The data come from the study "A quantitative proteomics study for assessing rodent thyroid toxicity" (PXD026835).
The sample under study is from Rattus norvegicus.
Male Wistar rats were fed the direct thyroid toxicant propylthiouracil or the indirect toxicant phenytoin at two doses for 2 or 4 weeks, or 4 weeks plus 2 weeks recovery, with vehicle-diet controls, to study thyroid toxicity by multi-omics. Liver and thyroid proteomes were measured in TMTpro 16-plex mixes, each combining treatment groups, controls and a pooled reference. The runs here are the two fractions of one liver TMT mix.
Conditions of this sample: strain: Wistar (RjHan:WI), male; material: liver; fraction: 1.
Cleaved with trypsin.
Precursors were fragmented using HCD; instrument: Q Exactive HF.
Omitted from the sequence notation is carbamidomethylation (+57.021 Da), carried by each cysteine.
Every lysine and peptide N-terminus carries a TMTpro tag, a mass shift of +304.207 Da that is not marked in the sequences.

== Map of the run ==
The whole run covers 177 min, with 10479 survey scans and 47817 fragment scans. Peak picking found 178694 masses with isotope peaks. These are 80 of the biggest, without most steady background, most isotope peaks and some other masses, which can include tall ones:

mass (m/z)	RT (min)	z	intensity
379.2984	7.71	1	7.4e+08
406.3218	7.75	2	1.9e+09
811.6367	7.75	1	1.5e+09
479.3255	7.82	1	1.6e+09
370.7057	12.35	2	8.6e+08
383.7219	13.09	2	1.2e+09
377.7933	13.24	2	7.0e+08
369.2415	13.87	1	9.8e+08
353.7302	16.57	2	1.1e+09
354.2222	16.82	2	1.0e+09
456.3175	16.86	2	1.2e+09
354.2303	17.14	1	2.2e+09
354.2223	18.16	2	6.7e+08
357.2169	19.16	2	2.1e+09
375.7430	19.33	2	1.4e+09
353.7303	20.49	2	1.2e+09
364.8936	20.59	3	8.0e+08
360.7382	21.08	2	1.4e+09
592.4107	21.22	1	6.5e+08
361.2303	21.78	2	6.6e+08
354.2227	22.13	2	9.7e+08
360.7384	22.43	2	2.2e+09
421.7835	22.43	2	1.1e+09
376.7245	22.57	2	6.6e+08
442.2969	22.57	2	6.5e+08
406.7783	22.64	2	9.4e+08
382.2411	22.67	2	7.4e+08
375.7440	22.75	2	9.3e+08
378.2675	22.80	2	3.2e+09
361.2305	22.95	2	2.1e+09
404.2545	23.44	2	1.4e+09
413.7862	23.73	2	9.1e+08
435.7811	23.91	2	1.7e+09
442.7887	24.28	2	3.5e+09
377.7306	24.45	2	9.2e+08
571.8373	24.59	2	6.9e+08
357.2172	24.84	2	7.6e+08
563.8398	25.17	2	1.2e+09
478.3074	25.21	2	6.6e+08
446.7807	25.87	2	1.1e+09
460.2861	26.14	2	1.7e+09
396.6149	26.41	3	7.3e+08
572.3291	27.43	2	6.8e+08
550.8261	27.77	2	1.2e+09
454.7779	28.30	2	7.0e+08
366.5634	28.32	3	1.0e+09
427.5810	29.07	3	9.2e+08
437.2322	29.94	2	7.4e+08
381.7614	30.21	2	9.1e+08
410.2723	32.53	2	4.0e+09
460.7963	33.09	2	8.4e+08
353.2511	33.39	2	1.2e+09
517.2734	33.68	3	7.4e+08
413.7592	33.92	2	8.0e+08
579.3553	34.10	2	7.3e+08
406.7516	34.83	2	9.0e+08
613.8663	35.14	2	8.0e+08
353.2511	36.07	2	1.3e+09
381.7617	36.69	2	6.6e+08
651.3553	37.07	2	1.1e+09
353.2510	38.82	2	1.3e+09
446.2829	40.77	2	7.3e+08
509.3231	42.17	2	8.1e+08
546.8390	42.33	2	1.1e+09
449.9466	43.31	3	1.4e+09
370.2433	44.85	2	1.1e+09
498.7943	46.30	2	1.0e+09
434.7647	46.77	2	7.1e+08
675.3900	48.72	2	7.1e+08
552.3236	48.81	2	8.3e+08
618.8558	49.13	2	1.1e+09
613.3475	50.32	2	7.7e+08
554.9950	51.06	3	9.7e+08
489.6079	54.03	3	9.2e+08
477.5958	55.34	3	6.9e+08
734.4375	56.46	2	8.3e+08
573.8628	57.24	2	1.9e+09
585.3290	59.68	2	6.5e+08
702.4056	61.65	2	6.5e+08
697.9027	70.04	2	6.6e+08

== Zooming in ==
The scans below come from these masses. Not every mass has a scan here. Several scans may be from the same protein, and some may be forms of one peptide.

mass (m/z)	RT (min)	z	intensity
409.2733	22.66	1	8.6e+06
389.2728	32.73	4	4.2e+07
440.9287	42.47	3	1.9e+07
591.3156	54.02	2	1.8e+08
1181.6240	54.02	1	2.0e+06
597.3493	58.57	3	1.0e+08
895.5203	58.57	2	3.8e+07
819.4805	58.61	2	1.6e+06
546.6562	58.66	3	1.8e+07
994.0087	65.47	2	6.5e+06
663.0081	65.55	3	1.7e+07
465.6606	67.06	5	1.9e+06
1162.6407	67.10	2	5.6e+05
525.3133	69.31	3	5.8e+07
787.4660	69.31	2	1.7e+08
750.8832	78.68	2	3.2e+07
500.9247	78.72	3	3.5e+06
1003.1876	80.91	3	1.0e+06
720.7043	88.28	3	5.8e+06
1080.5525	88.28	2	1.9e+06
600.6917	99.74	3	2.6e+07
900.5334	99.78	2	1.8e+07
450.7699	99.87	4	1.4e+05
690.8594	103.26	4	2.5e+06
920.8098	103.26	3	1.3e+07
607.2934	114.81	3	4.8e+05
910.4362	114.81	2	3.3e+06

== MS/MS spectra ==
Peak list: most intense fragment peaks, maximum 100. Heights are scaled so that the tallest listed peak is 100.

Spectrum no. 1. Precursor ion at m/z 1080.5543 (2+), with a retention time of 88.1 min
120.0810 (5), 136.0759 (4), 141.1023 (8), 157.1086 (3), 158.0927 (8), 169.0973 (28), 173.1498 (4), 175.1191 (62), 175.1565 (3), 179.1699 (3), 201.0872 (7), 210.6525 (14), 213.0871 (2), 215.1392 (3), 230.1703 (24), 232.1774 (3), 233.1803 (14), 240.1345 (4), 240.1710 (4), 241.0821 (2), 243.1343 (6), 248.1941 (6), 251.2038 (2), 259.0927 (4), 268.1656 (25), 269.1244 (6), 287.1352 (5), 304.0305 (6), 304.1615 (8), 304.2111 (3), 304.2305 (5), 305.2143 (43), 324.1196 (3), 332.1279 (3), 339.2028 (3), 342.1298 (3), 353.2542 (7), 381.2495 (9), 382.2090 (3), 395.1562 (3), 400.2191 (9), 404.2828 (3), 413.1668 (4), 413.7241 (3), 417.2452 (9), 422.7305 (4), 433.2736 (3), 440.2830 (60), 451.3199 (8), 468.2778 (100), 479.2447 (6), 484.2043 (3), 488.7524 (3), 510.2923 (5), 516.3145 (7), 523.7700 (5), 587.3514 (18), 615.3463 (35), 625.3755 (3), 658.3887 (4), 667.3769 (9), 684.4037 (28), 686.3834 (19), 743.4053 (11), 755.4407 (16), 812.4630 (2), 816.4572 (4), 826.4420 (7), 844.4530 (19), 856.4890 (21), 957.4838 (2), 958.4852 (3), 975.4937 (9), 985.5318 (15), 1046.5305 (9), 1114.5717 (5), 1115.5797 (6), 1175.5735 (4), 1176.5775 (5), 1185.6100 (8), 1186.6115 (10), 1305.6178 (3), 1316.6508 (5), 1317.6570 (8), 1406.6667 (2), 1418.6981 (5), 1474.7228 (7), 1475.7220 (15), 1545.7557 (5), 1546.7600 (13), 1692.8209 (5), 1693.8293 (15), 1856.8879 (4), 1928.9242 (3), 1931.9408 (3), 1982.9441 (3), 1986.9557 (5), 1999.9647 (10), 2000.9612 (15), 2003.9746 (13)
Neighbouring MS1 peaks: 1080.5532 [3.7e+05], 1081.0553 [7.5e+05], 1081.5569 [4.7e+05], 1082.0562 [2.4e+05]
Assigned peaks:
| m/z | ion |
|---|---|
| 175.12 | y_1 |
| 304.16 | y_2 |
| 417.25 | y_3 |
| 516.31 | y_4 |
| 587.35 | y_5 |
| 684.40 | y_6 |
| 755.44 | y_7 |
| 856.49 | y_8 |
| 985.53 | y_9 |
| 1114.57 | y_10 |
| 1185.61 | y_11 |
| 1316.65 | y_12 |
| 1474.72 | y_14 |
| 1545.76 | y_15 |
| 1692.82 | y_16 |
| 468.28 | b_1 |
| 615.35 | b_2 |
| 686.38 | b_3 |
| 743.41 | b_4 |
| 844.45 | b_5 |
| 975.49 | b_6 |
| 1046.53 | b_7 |
| 1175.57 | b_8 |
| 157.11 | y_1-H2O |
| 158.09 | y_1-NH3 |
| 287.14 | y_2-NH3 |
| 400.22 | y_3-NH3 |
| 667.38 | y_6-NH3 |
| 826.44 | b_5-H2O |
| 957.48 | b_6-H2O |
| 440.28 | a_1 |
| 658.39 | a_3 |
| 816.46 | a_5 |
| 141.10 | internal AP-CO |
| 169.10 | internal AP |
| 201.09 | internal AE |
| 215.14 | internal LE-CO |
| 240.13 | internal APA |
| 241.08 | internal EE-H2O |
| 243.13 | internal LE |
| 259.09 | internal EE |
| 268.17 | internal PAV |
| 332.13 | internal MAE |
| 339.20 | internal APAV |
| 381.25 | internal PAVL |
| 510.29 | internal PAVLE |
| 120.08 | immonium F |
| 136.08 | immonium Y |
| 305.21 | whole tag |
| 958.49 | b_6-H2O isotope |
| 1115.58 | y_10 isotope |
| 1186.61 | y_11 isotope |
| 1317.66 | y_12 isotope |
Proposed peptide: YFAGTMAEETAPAVLER
How sure: 99%
From: Regucalcin (Rgn, Q03336)

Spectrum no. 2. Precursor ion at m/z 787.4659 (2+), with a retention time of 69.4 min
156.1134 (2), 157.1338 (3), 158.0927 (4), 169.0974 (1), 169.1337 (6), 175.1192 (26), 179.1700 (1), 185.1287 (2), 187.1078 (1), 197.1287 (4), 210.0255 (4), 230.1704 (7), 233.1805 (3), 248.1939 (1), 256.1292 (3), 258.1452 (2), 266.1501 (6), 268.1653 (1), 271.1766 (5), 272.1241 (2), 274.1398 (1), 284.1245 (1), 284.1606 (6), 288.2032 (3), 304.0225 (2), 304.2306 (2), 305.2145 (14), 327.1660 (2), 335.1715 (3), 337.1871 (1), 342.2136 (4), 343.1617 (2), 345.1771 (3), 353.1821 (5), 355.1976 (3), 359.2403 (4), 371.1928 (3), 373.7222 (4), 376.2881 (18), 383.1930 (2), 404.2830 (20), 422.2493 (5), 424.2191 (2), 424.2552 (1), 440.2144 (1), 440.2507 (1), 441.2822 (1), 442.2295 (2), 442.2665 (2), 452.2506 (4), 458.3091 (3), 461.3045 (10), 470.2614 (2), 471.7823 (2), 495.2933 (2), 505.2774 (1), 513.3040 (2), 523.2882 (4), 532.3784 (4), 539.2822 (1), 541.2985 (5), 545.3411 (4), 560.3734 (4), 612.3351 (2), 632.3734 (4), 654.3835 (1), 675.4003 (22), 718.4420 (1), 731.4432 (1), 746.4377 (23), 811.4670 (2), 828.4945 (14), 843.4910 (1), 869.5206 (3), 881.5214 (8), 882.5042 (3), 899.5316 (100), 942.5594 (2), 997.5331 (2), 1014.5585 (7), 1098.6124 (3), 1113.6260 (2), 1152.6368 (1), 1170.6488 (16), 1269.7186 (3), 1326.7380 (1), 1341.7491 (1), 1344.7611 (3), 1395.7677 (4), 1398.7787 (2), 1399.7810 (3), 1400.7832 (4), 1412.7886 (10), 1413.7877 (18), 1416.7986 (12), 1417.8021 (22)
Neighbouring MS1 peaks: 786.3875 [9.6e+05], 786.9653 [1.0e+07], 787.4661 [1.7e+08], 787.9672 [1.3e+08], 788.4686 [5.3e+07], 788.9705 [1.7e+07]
Assigned peaks:
| m/z | ion |
|---|---|
| 175.12 | y_1 |
| 288.20 | y_2 |
| 359.24 | y_3 |
| 458.31 | y_4 |
| 545.34 | y_5 |
| 632.37 | y_6 |
| 731.44 | y_7 |
| 828.49 | y_8 |
| 899.53 | y_9 |
| 1014.56 | y_10 |
| 1113.63 | y_11 |
| 1170.65 | y_12 |
| 404.28 | b_1 |
| 461.30 | b_2 |
| 560.37 | b_3 |
| 675.40 | b_4 |
| 746.44 | b_5 |
| 843.49 | b_6 |
| 942.56 | b_7 |
| 158.09 | y_1-NH3 |
| 271.18 | y_2-NH3 |
| 342.21 | y_3-NH3 |
| 441.28 | y_4-NH3 |
| 811.47 | y_8-NH3 |
| 881.52 | y_9-H2O |
| 882.50 | y_9-NH3 |
| 997.53 | y_10-NH3 |
| 1152.64 | y_12-H2O |
| 1098.61 | b_9-H2O |
| 376.29 | a_1 |
| 532.38 | a_3 |
| 718.44 | a_5 |
| 157.13 | internal AL-CO |
| 169.10 | internal AP |
| 169.13 | internal PV-CO |
| 185.13 | internal AL |
| 187.11 | internal VS |
| 197.13 | internal PV |
| 256.13 | internal VSS-H2O |
| 258.15 | internal SVA |
| 266.15 | internal PVS-H2O |
| 268.17 | internal APV |
| 272.12 | internal GVD |
| 274.14 | internal VSS |
| 284.12 | internal DAP |
| 284.16 | internal PVS |
| 343.16 | internal GVDA |
| 345.18 | internal SSVA |
| 355.20 | internal APVS |
| 371.19 | internal PVSS |
| 383.19 | internal VDAP |
| 470.26 | internal PVSSV |
| 541.30 | internal PVSSVA |
| 305.21 | whole tag |
Proposed peptide: VGVDAPVSSVALR
How sure: 99%
From: Regucalcin (Rgn, Q03336)

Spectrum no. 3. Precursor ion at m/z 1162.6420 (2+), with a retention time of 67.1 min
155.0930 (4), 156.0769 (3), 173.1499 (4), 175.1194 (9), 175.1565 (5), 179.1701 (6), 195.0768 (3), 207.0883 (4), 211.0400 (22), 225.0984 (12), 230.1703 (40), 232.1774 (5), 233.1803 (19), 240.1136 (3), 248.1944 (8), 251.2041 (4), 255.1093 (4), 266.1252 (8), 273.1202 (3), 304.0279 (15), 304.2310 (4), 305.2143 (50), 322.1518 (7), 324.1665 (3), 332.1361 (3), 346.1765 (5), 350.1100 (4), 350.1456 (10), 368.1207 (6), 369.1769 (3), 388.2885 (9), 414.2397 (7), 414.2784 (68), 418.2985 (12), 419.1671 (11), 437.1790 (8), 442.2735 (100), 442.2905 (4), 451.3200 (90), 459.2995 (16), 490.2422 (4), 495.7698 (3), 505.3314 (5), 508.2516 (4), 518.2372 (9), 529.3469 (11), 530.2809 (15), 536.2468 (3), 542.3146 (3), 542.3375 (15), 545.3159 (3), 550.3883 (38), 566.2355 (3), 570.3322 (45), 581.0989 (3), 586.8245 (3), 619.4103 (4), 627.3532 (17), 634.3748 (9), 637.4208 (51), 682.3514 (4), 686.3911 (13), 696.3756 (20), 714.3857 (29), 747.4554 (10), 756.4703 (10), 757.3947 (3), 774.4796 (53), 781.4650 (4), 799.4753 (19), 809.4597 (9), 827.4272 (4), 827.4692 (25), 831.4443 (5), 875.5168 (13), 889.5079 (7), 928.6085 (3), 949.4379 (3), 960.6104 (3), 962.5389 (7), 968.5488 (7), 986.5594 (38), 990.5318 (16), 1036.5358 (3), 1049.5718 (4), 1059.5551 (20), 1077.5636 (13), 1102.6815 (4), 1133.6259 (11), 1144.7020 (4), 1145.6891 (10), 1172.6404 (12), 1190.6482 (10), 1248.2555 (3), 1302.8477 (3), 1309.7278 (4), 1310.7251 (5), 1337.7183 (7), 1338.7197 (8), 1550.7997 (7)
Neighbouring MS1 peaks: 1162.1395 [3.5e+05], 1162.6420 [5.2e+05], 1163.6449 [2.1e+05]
Assigned peaks:
| m/z | ion |
|---|---|
| 451.32 | y_1 |
| 550.39 | y_2 |
| 637.42 | y_3 |
| 774.48 | y_4 |
| 889.51 | y_5 |
| 986.56 | y_6 |
| 1133.63 | y_7 |
| 442.27 | b_1 |
| 570.33 | b_2 |
| 627.35 | b_3 |
| 714.39 | b_4 |
| 827.47 | b_5 |
| 990.53 | b_6 |
| 1077.56 | b_7 |
| 1190.65 | b_8 |
| 1337.72 | b_9 |
| 619.41 | y_3-H2O |
| 756.47 | y_4-H2O |
| 968.55 | y_6-H2O |
| 696.38 | b_4-H2O |
| 809.46 | b_5-H2O |
| 1059.56 | b_7-H2O |
| 530.28 | b_7-H2O 2+ |
| 1172.64 | b_8-H2O |
| 586.82 | b_8-H2O 2+ |
| 414.28 | a_1 |
| 542.34 | a_2 |
| 686.39 | a_4 |
| 799.48 | a_5 |
| 962.54 | a_6 |
| 1049.57 | a_7 |
| 1309.73 | a_9 |
| 207.09 | internal HS-H2O |
| 225.10 | internal HS |
| 255.11 | internal QGS-H2O |
| 273.12 | internal QGS |
| 324.17 | internal HSV |
| 350.15 | internal PDH |
| 437.18 | internal PDHS |
| 536.25 | internal PDHSV |
| 305.21 | whole tag |
| 1310.73 | a_9 isotope |
| 1338.72 | b_9 isotope |
Proposed peptide: HQGSLYSLFPDHSVK at M+1
How sure: 99%
From: Regucalcin (Rgn, Q03336)

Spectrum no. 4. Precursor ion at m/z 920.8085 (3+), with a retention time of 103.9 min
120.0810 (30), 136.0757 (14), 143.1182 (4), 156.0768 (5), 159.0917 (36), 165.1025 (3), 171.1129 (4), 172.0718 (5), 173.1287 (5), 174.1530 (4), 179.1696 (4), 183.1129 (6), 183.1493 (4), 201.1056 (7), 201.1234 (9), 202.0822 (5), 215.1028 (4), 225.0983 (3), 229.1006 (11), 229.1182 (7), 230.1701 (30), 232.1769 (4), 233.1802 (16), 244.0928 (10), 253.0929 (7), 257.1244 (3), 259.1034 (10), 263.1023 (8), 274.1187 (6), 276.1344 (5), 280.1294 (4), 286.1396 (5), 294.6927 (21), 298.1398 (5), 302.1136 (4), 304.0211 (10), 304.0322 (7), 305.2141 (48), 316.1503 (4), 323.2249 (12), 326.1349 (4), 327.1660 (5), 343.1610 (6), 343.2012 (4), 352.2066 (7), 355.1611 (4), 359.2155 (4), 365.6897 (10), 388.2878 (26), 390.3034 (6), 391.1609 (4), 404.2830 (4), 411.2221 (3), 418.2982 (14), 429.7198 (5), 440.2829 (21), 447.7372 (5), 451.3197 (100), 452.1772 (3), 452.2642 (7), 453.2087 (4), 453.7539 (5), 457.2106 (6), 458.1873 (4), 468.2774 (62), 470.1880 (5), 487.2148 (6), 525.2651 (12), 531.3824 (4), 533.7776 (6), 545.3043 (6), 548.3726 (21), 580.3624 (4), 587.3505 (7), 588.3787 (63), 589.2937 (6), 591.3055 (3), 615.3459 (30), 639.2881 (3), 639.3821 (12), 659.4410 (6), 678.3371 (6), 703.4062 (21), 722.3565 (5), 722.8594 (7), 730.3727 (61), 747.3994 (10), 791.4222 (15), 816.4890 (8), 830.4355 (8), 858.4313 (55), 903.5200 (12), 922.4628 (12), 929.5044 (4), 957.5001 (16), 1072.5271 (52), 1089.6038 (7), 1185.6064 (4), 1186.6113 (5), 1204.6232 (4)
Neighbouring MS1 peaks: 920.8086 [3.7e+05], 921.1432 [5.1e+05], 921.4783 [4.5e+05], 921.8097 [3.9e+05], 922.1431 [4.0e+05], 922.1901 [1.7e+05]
Assigned peaks:
| m/z | ion |
|---|---|
| 451.32 | y_1 |
| 588.38 | y_2 |
| 294.69 | y_2 2+ |
| 703.41 | y_3 |
| 352.21 | y_3 2+ |
| 816.49 | y_4 |
| 903.52 | y_5 |
| 452.26 | y_5 2+ |
| 1089.60 | y_6 |
| 545.30 | y_6 2+ |
| 1204.62 | y_7 |
| 468.28 | b_1 |
| 615.35 | b_2 |
| 730.37 | b_3 |
| 858.43 | b_4 |
| 957.50 | b_5 |
| 1072.53 | b_6 |
| 1185.61 | b_7 |
| 343.20 | y_3-H2O 2+ |
| 1186.61 | y_7-H2O |
| 440.28 | a_1 |
| 587.35 | a_2 |
| 830.44 | a_4 |
| 929.50 | a_5 |
| 143.12 | internal GL-CO |
| 171.11 | internal GL |
| 172.07 | internal NG |
| 173.13 | internal IS-CO |
| 183.11 | internal IS-H2O |
| 201.12 | internal IS |
| 202.08 | internal SN |
| 215.10 | internal VD |
| 225.10 | internal DH-CO |
| 229.12 | internal DI |
| 244.09 | internal DQ |
| 253.09 | internal DH |
| 259.10 | internal SNG |
| 263.10 | internal FD |
| 274.12 | internal WS |
| 286.14 | internal GLD |
| 298.14 | internal DIS-H2O |
| 302.11 | internal DW |
| 316.15 | internal DIS |
| 343.16 | internal DQV |
| 391.16 | internal FDQ |
| 453.21 | internal SLDH |
| 458.19 | internal DQVD |
| 120.08 | immonium F |
| 136.08 | immonium Y |
| 159.09 | immonium W |
| 305.21 | whole tag |
Proposed peptide: YFDQVDISNGLDWSLDHK
How sure: 99%
From: Regucalcin (Rgn, Q03336)

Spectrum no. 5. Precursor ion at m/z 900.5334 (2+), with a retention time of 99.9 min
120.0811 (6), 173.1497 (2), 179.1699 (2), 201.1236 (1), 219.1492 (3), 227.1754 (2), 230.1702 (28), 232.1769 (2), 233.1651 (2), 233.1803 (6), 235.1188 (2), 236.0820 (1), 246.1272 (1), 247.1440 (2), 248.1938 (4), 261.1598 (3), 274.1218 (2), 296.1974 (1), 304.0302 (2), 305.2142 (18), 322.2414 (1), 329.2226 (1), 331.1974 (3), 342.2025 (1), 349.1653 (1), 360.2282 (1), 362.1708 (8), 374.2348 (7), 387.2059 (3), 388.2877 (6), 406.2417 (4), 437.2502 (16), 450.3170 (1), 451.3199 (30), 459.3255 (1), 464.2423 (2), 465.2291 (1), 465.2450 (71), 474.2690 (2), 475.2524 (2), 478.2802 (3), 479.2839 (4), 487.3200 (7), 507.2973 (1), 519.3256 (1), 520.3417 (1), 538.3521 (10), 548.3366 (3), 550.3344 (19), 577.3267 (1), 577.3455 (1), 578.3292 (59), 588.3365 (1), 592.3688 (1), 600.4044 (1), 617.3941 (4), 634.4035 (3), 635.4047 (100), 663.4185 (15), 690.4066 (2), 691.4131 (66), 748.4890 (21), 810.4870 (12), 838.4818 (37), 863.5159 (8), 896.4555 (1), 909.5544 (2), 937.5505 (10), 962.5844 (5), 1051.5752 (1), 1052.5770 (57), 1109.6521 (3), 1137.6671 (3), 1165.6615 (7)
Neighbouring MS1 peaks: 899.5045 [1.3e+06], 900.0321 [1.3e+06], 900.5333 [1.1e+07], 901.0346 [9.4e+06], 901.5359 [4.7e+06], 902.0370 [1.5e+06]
Assigned peaks:
| m/z | ion |
|---|---|
| 451.32 | y_1 |
| 538.35 | y_2 |
| 635.40 | y_3 |
| 748.49 | y_4 |
| 863.52 | y_5 |
| 962.58 | y_6 |
| 1109.65 | y_7 |
| 465.25 | b_1 |
| 578.33 | b_2 |
| 691.41 | b_3 |
| 838.48 | b_4 |
| 937.55 | b_5 |
| 1052.58 | b_6 |
| 1165.66 | b_7 |
| 520.34 | y_2-H2O |
| 617.39 | y_3-H2O |
| 437.25 | a_1 |
| 550.33 | a_2 |
| 663.42 | a_3 |
| 810.49 | a_4 |
| 909.55 | a_5 |
| 1137.67 | a_7 |
| 219.15 | internal FV-CO |
| 227.18 | internal LL |
| 233.17 | internal LF-CO |
| 247.14 | internal FV |
| 261.16 | internal LF |
| 360.23 | internal LFV |
| 362.17 | internal FVD |
| 475.25 | internal LFVD |
| 120.08 | immonium F |
| 305.21 | whole tag |
Proposed peptide: CLLFVDIPSK
How sure: 99%
From: Regucalcin (Rgn, Q03336)

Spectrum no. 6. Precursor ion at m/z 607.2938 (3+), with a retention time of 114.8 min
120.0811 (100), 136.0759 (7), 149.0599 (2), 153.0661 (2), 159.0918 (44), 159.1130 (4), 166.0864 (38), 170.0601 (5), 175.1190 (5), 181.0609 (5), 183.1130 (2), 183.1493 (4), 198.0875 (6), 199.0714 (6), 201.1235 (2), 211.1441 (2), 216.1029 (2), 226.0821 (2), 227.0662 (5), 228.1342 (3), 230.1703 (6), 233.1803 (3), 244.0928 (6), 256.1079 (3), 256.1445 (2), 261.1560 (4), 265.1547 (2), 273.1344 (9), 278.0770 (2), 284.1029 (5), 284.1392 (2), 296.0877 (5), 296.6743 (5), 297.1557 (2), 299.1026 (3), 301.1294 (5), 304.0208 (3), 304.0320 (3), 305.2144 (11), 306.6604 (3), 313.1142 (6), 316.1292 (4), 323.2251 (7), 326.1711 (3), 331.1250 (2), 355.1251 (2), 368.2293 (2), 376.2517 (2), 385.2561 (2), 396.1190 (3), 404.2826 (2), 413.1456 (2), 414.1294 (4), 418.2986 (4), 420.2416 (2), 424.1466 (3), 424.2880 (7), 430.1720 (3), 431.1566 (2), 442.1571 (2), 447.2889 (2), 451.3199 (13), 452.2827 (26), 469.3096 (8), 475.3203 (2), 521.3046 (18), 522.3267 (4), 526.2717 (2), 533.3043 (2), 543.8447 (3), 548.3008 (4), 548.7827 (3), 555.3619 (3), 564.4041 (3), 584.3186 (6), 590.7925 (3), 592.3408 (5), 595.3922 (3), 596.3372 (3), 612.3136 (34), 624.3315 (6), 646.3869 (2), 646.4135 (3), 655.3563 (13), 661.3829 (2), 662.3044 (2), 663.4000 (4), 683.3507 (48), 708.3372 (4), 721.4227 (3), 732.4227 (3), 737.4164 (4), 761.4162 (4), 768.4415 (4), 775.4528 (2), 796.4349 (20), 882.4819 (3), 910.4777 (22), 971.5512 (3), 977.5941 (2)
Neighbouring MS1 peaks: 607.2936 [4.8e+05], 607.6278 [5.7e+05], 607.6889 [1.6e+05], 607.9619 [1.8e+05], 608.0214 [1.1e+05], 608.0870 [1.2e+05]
Assigned peaks:
| m/z | ion |
|---|---|
| 166.09 | y_1 |
| 265.15 | y_2 |
| 452.28 | b_1 |
| 612.31 | b_2 |
| 683.35 | b_3 |
| 796.43 | b_4 |
| 910.48 | b_5 |
| 424.29 | a_1 |
| 584.32 | a_2 |
| 655.36 | a_3 |
| 768.44 | a_4 |
| 882.48 | a_5 |
| 228.13 | internal LN |
| 244.09 | internal DQ |
| 273.13 | internal NW-CO |
| 301.13 | internal NW |
| 313.11 | internal DQS-H2O |
| 316.13 | internal WE |
| 331.13 | internal DQS |
| 413.15 | internal WED-H2O |
| 430.17 | internal NWE |
| 431.16 | internal WED |
| 120.08 | immonium F |
| 159.09 | immonium W |
| 305.21 | whole tag |
Proposed peptide: FCALNWEDQSVF
How sure: 99%
From: Regucalcin (Rgn, Q03336)

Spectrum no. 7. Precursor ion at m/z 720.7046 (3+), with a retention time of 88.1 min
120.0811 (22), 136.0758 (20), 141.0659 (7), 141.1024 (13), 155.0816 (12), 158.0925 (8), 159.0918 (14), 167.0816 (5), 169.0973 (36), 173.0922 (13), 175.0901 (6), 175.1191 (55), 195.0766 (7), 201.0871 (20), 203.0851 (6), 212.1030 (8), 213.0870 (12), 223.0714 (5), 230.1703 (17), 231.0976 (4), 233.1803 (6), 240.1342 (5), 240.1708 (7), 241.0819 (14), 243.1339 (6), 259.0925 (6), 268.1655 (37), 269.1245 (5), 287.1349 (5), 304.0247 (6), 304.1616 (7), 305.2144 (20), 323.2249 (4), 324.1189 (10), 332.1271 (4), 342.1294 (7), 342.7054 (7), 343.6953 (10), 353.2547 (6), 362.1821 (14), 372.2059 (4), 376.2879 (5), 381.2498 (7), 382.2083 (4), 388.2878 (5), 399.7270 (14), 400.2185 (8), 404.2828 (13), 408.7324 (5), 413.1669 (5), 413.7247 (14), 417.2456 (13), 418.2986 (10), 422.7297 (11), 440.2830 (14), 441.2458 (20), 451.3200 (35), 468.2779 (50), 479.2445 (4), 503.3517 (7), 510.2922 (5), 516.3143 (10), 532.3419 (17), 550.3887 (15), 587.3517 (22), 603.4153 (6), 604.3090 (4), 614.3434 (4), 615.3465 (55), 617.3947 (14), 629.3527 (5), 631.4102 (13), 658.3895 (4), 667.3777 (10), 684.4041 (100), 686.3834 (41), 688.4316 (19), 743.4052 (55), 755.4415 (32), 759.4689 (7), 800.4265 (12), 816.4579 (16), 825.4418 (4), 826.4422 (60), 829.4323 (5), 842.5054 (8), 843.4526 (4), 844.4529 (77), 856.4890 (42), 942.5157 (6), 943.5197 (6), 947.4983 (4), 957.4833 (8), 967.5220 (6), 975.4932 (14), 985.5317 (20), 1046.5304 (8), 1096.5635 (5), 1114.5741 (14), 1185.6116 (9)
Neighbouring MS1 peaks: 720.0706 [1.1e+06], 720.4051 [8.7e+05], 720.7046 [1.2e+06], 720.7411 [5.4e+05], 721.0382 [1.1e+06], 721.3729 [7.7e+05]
The same neutral mass as scan 1, in a different charge state and at about the same time. The peaks in common include scan 1's y_4, y_5, y_6, y_7, y_8, y_9, y_10 and y_11.
Assigned peaks:
| m/z | ion |
|---|---|
| 175.12 | y_1 |
| 304.16 | y_2 |
| 417.25 | y_3 |
| 516.31 | y_4 |
| 587.35 | y_5 |
| 684.40 | y_6 |
| 342.71 | y_6 2+ |
| 755.44 | y_7 |
| 856.49 | y_8 |
| 985.53 | y_9 |
| 1114.57 | y_10 |
| 1185.61 | y_11 |
| 468.28 | b_1 |
| 615.35 | b_2 |
| 686.38 | b_3 |
| 743.41 | b_4 |
| 844.45 | b_5 |
| 975.49 | b_6 |
| 1046.53 | b_7 |
| 158.09 | y_1-NH3 |
| 287.13 | y_2-NH3 |
| 400.22 | y_3-NH3 |
| 667.38 | y_6-NH3 |
| 967.52 | y_9-H2O |
| 1096.56 | y_10-H2O |
| 826.44 | b_5-H2O |
| 957.48 | b_6-H2O |
| 440.28 | a_1 |
| 658.39 | a_3 |
| 816.46 | a_5 |
| 947.50 | a_6 |
| 141.10 | internal AP-CO |
| 155.08 | internal TA-H2O |
| 169.10 | internal AP |
| 173.09 | internal TA |
| 175.09 | internal MA-CO |
| 201.09 | internal AE |
| 203.09 | internal MA |
| 213.09 | internal ET-H2O |
| 231.10 | internal ET |
| 240.13 | internal APA |
| 241.08 | internal EE-H2O |
| 243.13 | internal LE |
| 259.09 | internal EE |
| 268.17 | internal PAV |
| 332.13 | internal MAE |
| 381.25 | internal PAVL |
| 510.29 | internal PAVLE |
| 120.08 | immonium F |
| 136.08 | immonium Y |
| 305.21 | whole tag |
Proposed peptide: YFAGTMAEETAPAVLER
How sure: 99%
From: Regucalcin (Rgn, Q03336)

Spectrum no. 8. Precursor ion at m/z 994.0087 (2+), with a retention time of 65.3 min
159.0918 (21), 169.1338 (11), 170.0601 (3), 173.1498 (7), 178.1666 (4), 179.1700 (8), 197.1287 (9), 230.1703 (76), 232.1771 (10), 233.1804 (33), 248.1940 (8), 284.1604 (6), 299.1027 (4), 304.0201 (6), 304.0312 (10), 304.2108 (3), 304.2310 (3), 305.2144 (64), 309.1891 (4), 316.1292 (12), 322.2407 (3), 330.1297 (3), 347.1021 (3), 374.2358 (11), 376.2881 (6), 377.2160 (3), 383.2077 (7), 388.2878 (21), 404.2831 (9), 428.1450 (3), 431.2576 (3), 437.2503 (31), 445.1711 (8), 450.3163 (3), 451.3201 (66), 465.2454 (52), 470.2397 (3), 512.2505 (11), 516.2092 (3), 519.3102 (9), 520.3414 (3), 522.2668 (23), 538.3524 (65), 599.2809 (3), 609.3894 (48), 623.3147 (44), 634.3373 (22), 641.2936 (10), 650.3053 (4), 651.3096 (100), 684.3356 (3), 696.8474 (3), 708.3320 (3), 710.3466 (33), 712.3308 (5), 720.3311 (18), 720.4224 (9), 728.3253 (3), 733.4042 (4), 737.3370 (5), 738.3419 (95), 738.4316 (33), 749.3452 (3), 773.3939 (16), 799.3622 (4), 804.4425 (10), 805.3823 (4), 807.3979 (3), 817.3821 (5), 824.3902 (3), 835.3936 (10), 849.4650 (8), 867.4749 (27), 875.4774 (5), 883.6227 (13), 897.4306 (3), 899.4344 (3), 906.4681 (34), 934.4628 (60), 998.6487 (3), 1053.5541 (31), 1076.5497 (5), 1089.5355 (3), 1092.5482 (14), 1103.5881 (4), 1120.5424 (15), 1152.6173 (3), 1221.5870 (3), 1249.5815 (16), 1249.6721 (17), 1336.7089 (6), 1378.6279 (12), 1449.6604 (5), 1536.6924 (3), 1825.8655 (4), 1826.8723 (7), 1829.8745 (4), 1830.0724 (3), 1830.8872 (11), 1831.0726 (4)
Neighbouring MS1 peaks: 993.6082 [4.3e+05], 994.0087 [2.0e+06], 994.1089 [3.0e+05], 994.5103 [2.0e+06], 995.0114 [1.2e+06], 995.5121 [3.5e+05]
Assigned peaks:
| m/z | ion |
|---|---|
| 451.32 | y_1 |
| 538.35 | y_2 |
| 609.39 | y_3 |
| 738.43 | y_4 |
| 867.47 | y_5 |
| 1053.55 | y_6 |
| 1152.62 | y_7 |
| 1249.67 | y_8 |
| 1336.71 | y_9 |
| 465.25 | b_1 |
| 522.27 | b_2 |
| 651.31 | b_3 |
| 738.34 | b_4 |
| 835.39 | b_5 |
| 934.46 | b_6 |
| 1120.54 | b_7 |
| 1249.58 | b_8 |
| 1378.63 | b_9 |
| 1449.66 | b_10 |
| 1536.69 | b_11 |
| 520.34 | y_2-H2O |
| 720.42 | y_4-H2O |
| 849.47 | y_5-H2O |
| 720.33 | b_4-H2O |
| 817.38 | b_5-H2O |
| 437.25 | a_1 |
| 623.31 | a_3 |
| 710.35 | a_4 |
| 807.40 | a_5 |
| 906.47 | a_6 |
| 1092.55 | a_7 |
| 1221.59 | a_8 |
| 169.13 | internal PV-CO |
| 197.13 | internal PV |
| 284.16 | internal SPV |
| 316.13 | internal WE |
| 330.13 | internal EEA |
| 383.21 | internal PVW |
| 445.17 | internal WEE |
| 470.24 | internal SPVW |
| 512.25 | internal PVWE |
| 516.21 | internal WEEA |
| 641.29 | internal PVWEE |
| 712.33 | internal PVWEEA |
| 159.09 | immonium W |
| 305.21 | whole tag |
Proposed peptide: CGESPVWEEASK
How sure: 99%
From: Regucalcin (Rgn, Q03336)
Probable co-eluting peptide: VDDVAALDKK [z=2] - b_2 519.31, b_3 634.34, b_4 733.40, b_5 804.44, b_6 875.48, y_2 883.62, y_3 998.65, b_8 1103.59

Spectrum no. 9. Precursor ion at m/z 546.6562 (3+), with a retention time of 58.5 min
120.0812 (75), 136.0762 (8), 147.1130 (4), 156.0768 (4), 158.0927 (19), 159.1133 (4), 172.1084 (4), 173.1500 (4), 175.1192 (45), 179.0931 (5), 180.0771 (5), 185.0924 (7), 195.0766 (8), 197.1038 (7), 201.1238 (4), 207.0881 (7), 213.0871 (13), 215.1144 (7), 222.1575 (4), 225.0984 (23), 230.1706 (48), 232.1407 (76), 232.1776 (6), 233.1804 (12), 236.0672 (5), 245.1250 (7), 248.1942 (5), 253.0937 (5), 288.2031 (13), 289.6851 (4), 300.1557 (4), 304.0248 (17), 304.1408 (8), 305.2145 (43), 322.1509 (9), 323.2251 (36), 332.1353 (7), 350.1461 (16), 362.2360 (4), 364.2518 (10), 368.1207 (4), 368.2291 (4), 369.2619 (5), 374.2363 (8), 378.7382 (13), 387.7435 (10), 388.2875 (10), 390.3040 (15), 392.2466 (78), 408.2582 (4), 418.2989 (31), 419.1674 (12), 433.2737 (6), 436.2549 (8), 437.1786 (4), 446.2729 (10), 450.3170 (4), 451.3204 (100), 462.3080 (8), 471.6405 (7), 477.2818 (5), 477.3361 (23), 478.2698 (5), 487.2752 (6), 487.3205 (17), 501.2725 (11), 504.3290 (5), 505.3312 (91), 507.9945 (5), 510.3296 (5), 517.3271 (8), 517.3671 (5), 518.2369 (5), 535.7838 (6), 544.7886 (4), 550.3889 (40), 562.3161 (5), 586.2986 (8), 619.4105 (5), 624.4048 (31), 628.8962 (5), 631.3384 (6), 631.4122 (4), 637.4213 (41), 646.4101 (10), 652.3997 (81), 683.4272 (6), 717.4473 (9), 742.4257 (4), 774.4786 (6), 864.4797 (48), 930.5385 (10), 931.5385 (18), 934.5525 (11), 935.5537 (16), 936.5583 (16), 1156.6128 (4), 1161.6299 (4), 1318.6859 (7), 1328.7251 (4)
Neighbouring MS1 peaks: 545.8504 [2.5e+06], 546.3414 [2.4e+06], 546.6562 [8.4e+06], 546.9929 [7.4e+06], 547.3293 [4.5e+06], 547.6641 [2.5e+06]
Assigned peaks:
| m/z | ion |
|---|---|
| 451.32 | y_1 |
| 550.39 | y_2 |
| 637.42 | y_3 |
| 774.48 | y_4 |
| 387.74 | y_4 2+ |
| 392.25 | b_1 |
| 505.33 | b_2 |
| 652.40 | b_3 |
| 864.48 | b_5 |
| 501.27 | b_6 2+ |
| 544.79 | b_7 2+ |
| 619.41 | y_3-H2O |
| 378.74 | y_4-H2O 2+ |
| 436.25 | y_5-H2O 2+ |
| 487.32 | b_2-H2O |
| 535.78 | b_7-H2O 2+ |
| 364.25 | a_1 |
| 477.34 | a_2 |
| 624.40 | a_3 |
| 185.09 | internal PD-CO |
| 197.10 | internal HS-CO |
| 207.09 | internal HS-H2O |
| 213.09 | internal PD |
| 225.10 | internal HS |
| 253.09 | internal DH |
| 350.15 | internal PDH |
| 437.18 | internal PDHS |
| 120.08 | immonium F |
| 305.21 | whole tag |
Proposed peptide: SLFPDHSVK
How sure: 99%
From: Regucalcin (Rgn, Q03336)

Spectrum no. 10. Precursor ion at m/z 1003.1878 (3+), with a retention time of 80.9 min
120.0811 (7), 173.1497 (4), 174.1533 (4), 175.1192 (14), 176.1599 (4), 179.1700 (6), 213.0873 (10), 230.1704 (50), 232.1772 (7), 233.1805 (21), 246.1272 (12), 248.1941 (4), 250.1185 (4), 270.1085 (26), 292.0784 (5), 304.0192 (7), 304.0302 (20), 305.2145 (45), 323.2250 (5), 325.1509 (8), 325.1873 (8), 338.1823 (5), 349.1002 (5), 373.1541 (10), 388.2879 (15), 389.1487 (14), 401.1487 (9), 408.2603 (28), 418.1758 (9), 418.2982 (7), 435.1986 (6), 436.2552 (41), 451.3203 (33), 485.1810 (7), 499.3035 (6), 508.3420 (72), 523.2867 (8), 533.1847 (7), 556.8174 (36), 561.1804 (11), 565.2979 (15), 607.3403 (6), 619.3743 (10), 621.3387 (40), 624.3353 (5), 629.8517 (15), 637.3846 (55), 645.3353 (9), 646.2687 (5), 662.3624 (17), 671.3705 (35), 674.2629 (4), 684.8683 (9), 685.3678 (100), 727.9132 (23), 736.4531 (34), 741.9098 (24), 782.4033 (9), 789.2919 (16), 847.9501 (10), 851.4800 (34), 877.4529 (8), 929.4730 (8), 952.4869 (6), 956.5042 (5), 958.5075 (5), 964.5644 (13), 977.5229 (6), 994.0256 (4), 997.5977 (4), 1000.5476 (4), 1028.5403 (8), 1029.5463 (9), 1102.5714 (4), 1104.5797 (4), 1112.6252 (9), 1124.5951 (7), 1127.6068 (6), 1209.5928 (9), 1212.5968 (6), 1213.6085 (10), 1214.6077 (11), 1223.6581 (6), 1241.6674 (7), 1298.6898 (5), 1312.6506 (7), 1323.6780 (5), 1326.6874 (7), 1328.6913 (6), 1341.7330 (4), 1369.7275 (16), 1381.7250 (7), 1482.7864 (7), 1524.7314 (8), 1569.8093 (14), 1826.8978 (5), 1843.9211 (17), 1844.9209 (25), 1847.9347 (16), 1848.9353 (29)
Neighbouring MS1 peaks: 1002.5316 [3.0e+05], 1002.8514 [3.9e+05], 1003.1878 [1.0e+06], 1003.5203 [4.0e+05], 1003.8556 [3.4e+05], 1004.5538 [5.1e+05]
Assigned peaks:
| m/z | ion |
|---|---|
| 451.32 | y_1 |
| 508.34 | y_2 |
| 637.38 | y_3 |
| 736.45 | y_4 |
| 851.48 | y_5 |
| 964.56 | y_6 |
| 1124.60 | y_7 |
| 1312.65 | y_9 |
| 1524.73 | y_11 |
| 436.26 | b_1 |
| 565.30 | b_2 |
| 997.60 | b_3 |
| 499.30 | b_3 2+ |
| 1112.63 | b_4 |
| 556.82 | b_4 2+ |
| 1241.67 | b_5 |
| 621.34 | b_5 2+ |
| 1369.73 | b_6 |
| 685.37 | b_6 2+ |
| 741.91 | b_7 2+ |
| 847.95 | b_9 2+ |
| 619.37 | y_3-H2O |
| 1223.66 | b_5-H2O |
| 408.26 | a_1 |
| 1341.73 | a_6 |
| 213.09 | internal PD |
| 270.11 | internal PDG |
| 292.08 | internal MC |
| 349.10 | internal GMC |
| 389.15 | internal CID |
| 401.15 | internal PDGM |
| 561.18 | internal PDGMC |
| 674.26 | internal PDGMCI |
| 305.21 | whole tag |
Proposed peptide: MEKDEQIPDGMCIDVEGK at M+1
How sure: 99%
From: Regucalcin (Rgn, Q03336)

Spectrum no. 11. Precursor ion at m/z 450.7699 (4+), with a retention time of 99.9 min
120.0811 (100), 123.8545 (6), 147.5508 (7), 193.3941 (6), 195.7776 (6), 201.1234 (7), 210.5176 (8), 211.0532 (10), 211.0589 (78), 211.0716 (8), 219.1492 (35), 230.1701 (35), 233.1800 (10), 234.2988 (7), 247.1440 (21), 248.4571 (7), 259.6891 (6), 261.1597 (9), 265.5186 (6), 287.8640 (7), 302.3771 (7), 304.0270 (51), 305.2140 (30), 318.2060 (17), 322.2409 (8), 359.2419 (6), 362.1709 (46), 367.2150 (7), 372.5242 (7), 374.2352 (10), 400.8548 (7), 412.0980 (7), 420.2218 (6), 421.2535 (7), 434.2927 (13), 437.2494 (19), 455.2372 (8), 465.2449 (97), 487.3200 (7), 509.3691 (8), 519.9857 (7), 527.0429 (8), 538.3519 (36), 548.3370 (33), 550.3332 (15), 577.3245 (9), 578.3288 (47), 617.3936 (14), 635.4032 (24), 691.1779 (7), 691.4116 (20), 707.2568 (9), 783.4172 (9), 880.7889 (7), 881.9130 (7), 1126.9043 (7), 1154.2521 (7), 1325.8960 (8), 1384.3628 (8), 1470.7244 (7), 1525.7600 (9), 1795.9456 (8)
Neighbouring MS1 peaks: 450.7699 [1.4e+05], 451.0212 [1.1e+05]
Same neutral mass as scan 5, in a different charge state and at about the same time. The peaks in common include that scan's b_1, b_2, b_3, y_2 and y_3.
Assigned peaks:
| m/z | ion |
|---|---|
| 538.35 | y_2 |
| 635.40 | y_3 |
| 318.21 | y_3 2+ |
| 465.24 | b_1 |
| 578.33 | b_2 |
| 691.41 | b_3 |
| 434.29 | y_1-NH3 |
| 617.39 | y_3-H2O |
| 437.25 | a_1 |
| 550.33 | a_2 |
| 362.17 | internal FVD |
| 120.08 | immonium F |
| 305.21 | whole tag |
Proposed peptide: CLLFVDIPSK
How sure: 95%
From: Regucalcin (Rgn, Q03336)

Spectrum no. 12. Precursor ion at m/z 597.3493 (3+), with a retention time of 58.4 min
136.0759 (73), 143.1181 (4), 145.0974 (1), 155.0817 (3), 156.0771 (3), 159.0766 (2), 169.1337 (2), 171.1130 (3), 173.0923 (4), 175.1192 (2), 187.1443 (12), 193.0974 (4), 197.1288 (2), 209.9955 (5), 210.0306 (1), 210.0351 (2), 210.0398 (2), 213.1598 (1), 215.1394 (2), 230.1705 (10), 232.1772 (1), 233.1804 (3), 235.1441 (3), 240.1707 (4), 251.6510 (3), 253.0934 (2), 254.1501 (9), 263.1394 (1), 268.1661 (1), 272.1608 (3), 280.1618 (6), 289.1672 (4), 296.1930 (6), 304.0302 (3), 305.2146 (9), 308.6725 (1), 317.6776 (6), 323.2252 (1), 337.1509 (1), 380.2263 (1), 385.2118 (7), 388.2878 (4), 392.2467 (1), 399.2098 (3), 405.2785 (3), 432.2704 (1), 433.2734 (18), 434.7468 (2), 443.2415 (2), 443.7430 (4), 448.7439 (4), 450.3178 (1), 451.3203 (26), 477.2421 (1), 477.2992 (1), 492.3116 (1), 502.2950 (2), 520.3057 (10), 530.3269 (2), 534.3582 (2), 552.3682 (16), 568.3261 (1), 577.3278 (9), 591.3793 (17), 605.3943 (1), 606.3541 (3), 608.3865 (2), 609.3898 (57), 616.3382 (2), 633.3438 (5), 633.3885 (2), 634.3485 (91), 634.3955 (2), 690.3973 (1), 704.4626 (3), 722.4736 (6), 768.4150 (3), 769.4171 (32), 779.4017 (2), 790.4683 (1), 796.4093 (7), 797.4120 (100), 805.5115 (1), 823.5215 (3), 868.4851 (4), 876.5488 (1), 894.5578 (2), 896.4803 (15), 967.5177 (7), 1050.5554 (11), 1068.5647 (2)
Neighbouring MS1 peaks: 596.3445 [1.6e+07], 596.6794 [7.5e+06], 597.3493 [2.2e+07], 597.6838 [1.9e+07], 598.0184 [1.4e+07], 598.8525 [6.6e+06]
Assigned peaks:
| m/z | ion |
|---|---|
| 451.32 | y_1 |
| 552.37 | y_2 |
| 609.39 | y_3 |
| 722.47 | y_4 |
| 823.52 | y_5 |
| 894.56 | y_6 |
| 433.27 | b_1 |
| 520.31 | b_2 |
| 577.33 | b_3 |
| 634.35 | b_4 |
| 797.41 | b_5 |
| 896.48 | b_6 |
| 967.52 | b_7 |
| 1068.56 | b_8 |
| 534.36 | y_2-H2O |
| 591.38 | y_3-H2O |
| 296.19 | y_3-H2O 2+ |
| 704.46 | y_4-H2O |
| 805.51 | y_5-H2O |
| 876.55 | y_6-H2O |
| 502.30 | b_2-H2O |
| 616.34 | b_4-H2O |
| 779.40 | b_5-H2O |
| 1050.56 | b_8-H2O |
| 405.28 | a_1 |
| 492.31 | a_2 |
| 606.35 | a_4 |
| 769.42 | a_5 |
| 868.49 | a_6 |
| 143.12 | internal VA-CO |
| 145.10 | internal AT-CO |
| 155.08 | internal AT-H2O |
| 159.08 | internal GT |
| 171.11 | internal VA |
| 173.09 | internal AT |
| 187.14 | internal TI-CO |
| 197.13 | internal TI-H2O |
| 215.14 | internal TI |
| 235.14 | internal YV-CO |
| 254.15 | internal VAT-H2O |
| 263.14 | internal YV |
| 272.16 | internal VAT |
| 136.08 | immonium Y |
| 305.21 | whole tag |
Proposed peptide: QSGGYVATIGTK
How sure: 99%
From: Regucalcin (Rgn, Q03336)

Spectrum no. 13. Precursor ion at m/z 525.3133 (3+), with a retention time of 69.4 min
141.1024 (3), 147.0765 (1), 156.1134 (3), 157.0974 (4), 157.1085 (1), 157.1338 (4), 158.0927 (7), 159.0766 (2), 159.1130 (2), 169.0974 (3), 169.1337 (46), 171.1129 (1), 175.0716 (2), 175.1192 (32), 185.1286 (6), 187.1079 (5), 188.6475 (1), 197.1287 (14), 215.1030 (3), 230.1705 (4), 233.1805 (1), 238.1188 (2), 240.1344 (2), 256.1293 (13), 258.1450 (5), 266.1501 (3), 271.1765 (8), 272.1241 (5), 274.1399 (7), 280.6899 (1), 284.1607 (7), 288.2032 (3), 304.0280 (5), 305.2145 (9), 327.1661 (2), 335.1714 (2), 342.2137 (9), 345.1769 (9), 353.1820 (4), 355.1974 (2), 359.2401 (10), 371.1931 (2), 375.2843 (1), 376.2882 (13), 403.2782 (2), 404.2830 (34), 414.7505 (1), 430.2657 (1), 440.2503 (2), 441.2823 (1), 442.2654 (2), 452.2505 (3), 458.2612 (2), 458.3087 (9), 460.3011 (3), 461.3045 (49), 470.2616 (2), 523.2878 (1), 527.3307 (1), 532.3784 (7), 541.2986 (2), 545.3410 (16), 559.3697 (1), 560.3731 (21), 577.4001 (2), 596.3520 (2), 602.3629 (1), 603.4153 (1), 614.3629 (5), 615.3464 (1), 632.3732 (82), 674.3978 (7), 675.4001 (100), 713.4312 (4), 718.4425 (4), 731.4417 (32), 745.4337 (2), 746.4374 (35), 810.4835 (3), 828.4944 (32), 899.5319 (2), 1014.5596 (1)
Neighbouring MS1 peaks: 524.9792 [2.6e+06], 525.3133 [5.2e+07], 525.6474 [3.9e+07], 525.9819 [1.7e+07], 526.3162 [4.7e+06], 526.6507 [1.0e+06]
The same neutral mass as scan 2, in a different charge state and at about the same time. The peaks in common include that scan's y_3, y_4, y_5, y_6, y_7, y_8, y_9 and y_10.
Assigned peaks:
| m/z | ion |
|---|---|
| 175.12 | y_1 |
| 288.20 | y_2 |
| 359.24 | y_3 |
| 458.31 | y_4 |
| 545.34 | y_5 |
| 632.37 | y_6 |
| 731.44 | y_7 |
| 828.49 | y_8 |
| 414.75 | y_8 2+ |
| 899.53 | y_9 |
| 1014.56 | y_10 |
| 404.28 | b_1 |
| 461.30 | b_2 |
| 560.37 | b_3 |
| 675.40 | b_4 |
| 746.44 | b_5 |
| 157.11 | y_1-H2O |
| 158.09 | y_1-NH3 |
| 271.18 | y_2-NH3 |
| 342.21 | y_3-NH3 |
| 441.28 | y_4-NH3 |
| 527.33 | y_5-H2O |
| 614.36 | y_6-H2O |
| 615.35 | y_6-NH3 |
| 713.43 | y_7-H2O |
| 810.48 | y_8-H2O |
| 376.29 | a_1 |
| 532.38 | a_3 |
| 718.44 | a_5 |
| 141.10 | internal AP-CO |
| 147.08 | internal SS-CO |
| 157.10 | internal GV |
| 157.13 | internal AL-CO |
| 159.11 | internal VS-CO |
| 169.10 | internal AP |
| 169.13 | internal PV-CO |
| 171.11 | internal VA |
| 175.07 | internal SS |
| 185.13 | internal AL |
| 187.11 | internal VS |
| 197.13 | internal PV |
| 215.10 | internal VD |
| 240.13 | internal SVA-H2O |
| 256.13 | internal VSS-H2O |
| 258.15 | internal SVA |
| 266.15 | internal PVS-H2O |
| 272.12 | internal GVD |
| 274.14 | internal VSS |
| 284.16 | internal PVS |
| 345.18 | internal SSVA |
| 355.20 | internal APVS |
| 371.19 | internal PVSS |
| 470.26 | internal PVSSV |
| 541.30 | internal PVSSVA |
| 305.21 | whole tag |
Proposed peptide: VGVDAPVSSVALR
How sure: 99%
From: Regucalcin (Rgn, Q03336)

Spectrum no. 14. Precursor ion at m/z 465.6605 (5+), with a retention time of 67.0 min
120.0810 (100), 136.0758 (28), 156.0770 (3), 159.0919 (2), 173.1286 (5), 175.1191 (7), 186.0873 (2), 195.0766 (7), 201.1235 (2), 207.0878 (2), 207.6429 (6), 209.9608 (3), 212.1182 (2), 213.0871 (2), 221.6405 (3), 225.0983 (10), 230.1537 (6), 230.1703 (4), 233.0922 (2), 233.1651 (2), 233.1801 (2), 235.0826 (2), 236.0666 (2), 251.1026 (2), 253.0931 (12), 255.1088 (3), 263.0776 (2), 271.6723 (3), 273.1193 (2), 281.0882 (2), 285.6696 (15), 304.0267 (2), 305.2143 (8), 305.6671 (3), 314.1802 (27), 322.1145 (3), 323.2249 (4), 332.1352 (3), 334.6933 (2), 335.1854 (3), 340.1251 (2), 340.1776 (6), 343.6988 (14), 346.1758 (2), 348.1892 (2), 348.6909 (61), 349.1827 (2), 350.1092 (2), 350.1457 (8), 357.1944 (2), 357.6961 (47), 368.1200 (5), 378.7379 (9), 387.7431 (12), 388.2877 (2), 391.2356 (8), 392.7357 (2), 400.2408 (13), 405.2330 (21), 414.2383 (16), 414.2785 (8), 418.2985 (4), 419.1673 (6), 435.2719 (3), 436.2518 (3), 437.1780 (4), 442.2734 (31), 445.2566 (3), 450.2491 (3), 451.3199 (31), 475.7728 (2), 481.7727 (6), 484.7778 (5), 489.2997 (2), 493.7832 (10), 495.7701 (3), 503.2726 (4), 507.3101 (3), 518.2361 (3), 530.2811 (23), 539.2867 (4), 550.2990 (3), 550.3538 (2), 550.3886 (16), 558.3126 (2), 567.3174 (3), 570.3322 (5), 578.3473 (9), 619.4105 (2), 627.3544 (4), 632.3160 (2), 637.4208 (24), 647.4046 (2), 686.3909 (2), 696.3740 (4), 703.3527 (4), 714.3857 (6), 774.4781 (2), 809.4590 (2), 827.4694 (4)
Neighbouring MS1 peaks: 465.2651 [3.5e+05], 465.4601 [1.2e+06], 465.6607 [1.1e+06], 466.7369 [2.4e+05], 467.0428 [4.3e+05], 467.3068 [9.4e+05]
Assigned peaks:
| m/z | ion |
|---|---|
| 451.32 | y_1 |
| 550.39 | y_2 |
| 637.42 | y_3 |
| 774.48 | y_4 |
| 387.74 | y_4 2+ |
| 445.26 | y_5 2+ |
| 493.78 | y_6 2+ |
| 567.32 | y_7 2+ |
| 442.27 | b_1 |
| 221.64 | b_1 2+ |
| 570.33 | b_2 |
| 285.67 | b_2 2+ |
| 627.35 | b_3 |
| 314.18 | b_3 2+ |
| 714.39 | b_4 |
| 357.70 | b_4 2+ |
| 827.47 | b_5 |
| 414.24 | b_5 2+ |
| 495.77 | b_6 2+ |
| 539.29 | b_7 2+ |
| 619.41 | y_3-H2O |
| 378.74 | y_4-H2O 2+ |
| 436.25 | y_5-H2O 2+ |
| 484.78 | y_6-H2O 2+ |
| 558.31 | y_7-H2O 2+ |
| 305.67 | b_3-NH3 2+ |
| 696.37 | b_4-H2O |
| 348.69 | b_4-H2O 2+ |
| 349.18 | b_4-NH3 2+ |
| 809.46 | b_5-H2O |
| 405.23 | b_5-H2O 2+ |
| 530.28 | b_7-H2O 2+ |
| 414.28 | a_1 |
| 686.39 | a_4 |
| 173.13 | internal SL-CO |
| 186.09 | internal QG |
| 201.12 | internal SL |
| 207.09 | internal HS-H2O |
| 213.09 | internal PD |
| 225.10 | internal HS |
| 233.09 | internal YS-H2O |
| 251.10 | internal YS |
| 253.09 | internal DH |
| 255.11 | internal QGS-H2O |
| 273.12 | internal QGS |
| 322.11 | internal DHS-H2O |
| 340.13 | internal DHS |
| 348.19 | internal SLF |
| 350.15 | internal PDH |
| 437.18 | internal PDHS |
| 120.08 | immonium F |
| 136.08 | immonium Y |
| 305.21 | whole tag |
Proposed peptide: HQGSLYSLFPDHSVK at M+1
How sure: 99%
From: Regucalcin (Rgn, Q03336)

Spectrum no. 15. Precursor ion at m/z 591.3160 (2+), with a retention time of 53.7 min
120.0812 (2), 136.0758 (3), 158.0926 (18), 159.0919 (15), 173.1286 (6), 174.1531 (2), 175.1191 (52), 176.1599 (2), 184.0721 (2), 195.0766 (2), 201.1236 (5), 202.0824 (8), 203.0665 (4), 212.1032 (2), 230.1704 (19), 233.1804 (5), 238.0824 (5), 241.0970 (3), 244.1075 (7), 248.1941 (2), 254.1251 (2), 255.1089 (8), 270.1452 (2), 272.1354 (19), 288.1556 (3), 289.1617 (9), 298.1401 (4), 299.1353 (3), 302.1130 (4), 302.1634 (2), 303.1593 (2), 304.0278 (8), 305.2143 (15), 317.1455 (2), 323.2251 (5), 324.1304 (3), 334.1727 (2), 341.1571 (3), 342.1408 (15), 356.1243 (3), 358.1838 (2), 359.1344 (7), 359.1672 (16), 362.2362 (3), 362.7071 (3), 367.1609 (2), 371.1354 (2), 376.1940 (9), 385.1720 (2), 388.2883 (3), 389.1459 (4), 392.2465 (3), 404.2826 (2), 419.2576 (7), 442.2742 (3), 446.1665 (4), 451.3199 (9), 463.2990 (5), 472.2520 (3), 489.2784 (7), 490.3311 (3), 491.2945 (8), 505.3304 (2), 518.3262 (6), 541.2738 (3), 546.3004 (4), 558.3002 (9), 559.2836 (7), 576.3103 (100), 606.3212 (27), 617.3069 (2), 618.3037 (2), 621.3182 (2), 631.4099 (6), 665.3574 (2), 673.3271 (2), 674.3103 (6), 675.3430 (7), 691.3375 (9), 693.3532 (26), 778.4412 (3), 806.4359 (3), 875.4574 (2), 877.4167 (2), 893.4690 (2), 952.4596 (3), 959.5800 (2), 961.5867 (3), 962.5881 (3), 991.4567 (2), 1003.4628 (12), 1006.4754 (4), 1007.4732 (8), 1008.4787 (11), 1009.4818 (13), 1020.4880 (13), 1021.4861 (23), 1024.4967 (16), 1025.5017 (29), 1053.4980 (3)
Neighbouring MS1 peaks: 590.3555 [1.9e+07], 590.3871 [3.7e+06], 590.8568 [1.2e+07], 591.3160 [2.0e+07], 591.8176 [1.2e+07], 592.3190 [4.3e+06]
Assigned peaks:
| m/z | ion |
|---|---|
| 175.12 | y_1 |
| 289.16 | y_2 |
| 376.19 | y_3 |
| 489.28 | y_4 |
| 576.31 | y_5 |
| 691.34 | y_6 |
| 491.29 | b_1 |
| 606.32 | b_2 |
| 693.35 | b_3 |
| 806.44 | b_4 |
| 893.47 | b_5 |
| 158.09 | y_1-NH3 |
| 272.14 | y_2-NH3 |
| 358.18 | y_3-H2O |
| 359.17 | y_3-NH3 |
| 472.25 | y_4-NH3 |
| 558.30 | y_5-H2O |
| 559.28 | y_5-NH3 |
| 673.33 | y_6-H2O |
| 674.31 | y_6-NH3 |
| 675.34 | b_3-H2O |
| 875.46 | b_5-H2O |
| 463.30 | a_1 |
| 665.36 | a_3 |
| 778.44 | a_4 |
| 173.13 | internal SI-CO |
| 184.07 | internal SN-H2O |
| 201.12 | internal SI |
| 202.08 | internal SN |
| 203.07 | internal DS |
| 270.15 | internal SIS-H2O |
| 288.16 | internal SIS |
| 159.09 | immonium W |
| 305.21 | whole tag |
Proposed peptide: WDSISNR
How sure: 99%
From: Regucalcin (Rgn, Q03336)

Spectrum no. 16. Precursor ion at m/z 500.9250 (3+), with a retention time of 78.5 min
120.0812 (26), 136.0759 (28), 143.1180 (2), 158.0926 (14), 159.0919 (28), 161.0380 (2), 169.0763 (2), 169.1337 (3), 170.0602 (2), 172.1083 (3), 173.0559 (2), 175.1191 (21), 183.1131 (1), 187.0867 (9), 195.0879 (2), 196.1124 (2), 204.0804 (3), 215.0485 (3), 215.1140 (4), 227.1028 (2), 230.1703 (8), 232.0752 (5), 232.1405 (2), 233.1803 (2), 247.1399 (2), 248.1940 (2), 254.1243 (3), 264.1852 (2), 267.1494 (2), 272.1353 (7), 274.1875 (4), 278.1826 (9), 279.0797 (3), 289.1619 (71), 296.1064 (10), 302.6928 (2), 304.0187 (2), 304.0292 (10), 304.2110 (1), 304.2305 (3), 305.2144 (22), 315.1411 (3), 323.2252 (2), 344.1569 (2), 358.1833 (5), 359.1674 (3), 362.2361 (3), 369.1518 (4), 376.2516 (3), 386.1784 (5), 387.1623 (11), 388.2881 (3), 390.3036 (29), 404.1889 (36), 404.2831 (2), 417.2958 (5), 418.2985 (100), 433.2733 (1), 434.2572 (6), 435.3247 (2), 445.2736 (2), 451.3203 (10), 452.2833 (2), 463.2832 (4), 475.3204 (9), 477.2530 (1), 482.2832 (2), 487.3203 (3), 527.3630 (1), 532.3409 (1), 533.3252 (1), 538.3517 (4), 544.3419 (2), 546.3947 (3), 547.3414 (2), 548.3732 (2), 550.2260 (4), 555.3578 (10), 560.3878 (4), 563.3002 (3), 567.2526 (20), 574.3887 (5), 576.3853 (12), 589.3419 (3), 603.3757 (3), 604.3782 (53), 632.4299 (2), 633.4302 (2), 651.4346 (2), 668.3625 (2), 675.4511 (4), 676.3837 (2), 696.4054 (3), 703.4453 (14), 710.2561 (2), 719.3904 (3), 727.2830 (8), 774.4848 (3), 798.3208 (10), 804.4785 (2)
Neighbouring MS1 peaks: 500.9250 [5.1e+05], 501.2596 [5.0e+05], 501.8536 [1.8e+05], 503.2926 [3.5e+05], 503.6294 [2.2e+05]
Assigned peaks:
| m/z | ion |
|---|---|
| 175.12 | y_1 |
| 232.14 | y_2 |
| 289.16 | y_3 |
| 404.19 | y_4 |
| 567.25 | y_5 |
| 727.28 | y_6 |
| 798.32 | y_7 |
| 418.30 | b_1 |
| 604.38 | b_2 |
| 703.45 | b_3 |
| 774.48 | b_4 |
| 158.09 | y_1-NH3 |
| 215.11 | y_2-NH3 |
| 272.14 | y_3-NH3 |
| 386.18 | y_4-H2O |
| 387.16 | y_4-NH3 |
| 550.23 | y_5-NH3 |
| 710.26 | y_6-NH3 |
| 390.30 | a_1 |
| 576.39 | a_2 |
| 675.45 | a_3 |
| 173.06 | internal N(+0.98)G |
| 204.08 | internal AC-CO |
| 232.08 | internal AC |
| 136.08 | immonium Y |
| 159.09 | immonium W |
| 305.21 | whole tag |
Proposed peptide: LWVACYN(+0.98)GGR
How sure: 99%
From: Regucalcin (Rgn, Q03336)

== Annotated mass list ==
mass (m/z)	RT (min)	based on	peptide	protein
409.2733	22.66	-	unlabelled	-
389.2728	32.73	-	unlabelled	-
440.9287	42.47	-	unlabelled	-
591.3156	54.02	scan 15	WDSISNR	Rgn
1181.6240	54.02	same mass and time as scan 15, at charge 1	WDSISNR	Rgn
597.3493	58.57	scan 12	QSGGYVATIGTK	Rgn
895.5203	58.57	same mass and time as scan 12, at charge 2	QSGGYVATIGTK	Rgn
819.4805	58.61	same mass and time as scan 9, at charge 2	SLFPDHSVK	Rgn
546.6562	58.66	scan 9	SLFPDHSVK	Rgn
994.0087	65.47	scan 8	CGESPVWEEASK	Rgn
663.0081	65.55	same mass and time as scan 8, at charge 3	CGESPVWEEASK	Rgn
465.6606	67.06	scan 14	HQGSLYSLFPDHSVK at M+1	Rgn
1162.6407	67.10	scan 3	HQGSLYSLFPDHSVK at M+1	Rgn
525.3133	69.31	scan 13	VGVDAPVSSVALR	Rgn
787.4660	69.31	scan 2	VGVDAPVSSVALR	Rgn
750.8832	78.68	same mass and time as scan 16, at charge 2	LWVACYN(+0.98)GGR	Rgn
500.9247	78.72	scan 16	LWVACYN(+0.98)GGR	Rgn
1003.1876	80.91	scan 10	MEKDEQIPDGMCIDVEGK at M+1	Rgn
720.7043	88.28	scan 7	YFAGTMAEETAPAVLER	Rgn
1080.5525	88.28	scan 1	YFAGTMAEETAPAVLER	Rgn
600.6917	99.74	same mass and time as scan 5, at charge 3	CLLFVDIPSK	Rgn
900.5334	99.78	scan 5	CLLFVDIPSK	Rgn
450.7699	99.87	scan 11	CLLFVDIPSK	Rgn
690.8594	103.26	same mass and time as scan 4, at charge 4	YFDQVDISNGLDWSLDHK	Rgn
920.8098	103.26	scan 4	YFDQVDISNGLDWSLDHK	Rgn
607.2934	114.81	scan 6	FCALNWEDQSVF	Rgn
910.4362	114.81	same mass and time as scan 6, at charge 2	FCALNWEDQSVF	Rgn

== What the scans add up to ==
- Scans 1, 2, 3, 4, 5, 6, 7, 8, 9, 10, 11, 12, 13, 14, 15 and 16: 12 peptides of Regucalcin (Rgn, Q03336). These scans cover residues 16-37, 42-48, 52-88, 113-144, 146-163 and 196-223 of its 299 residues.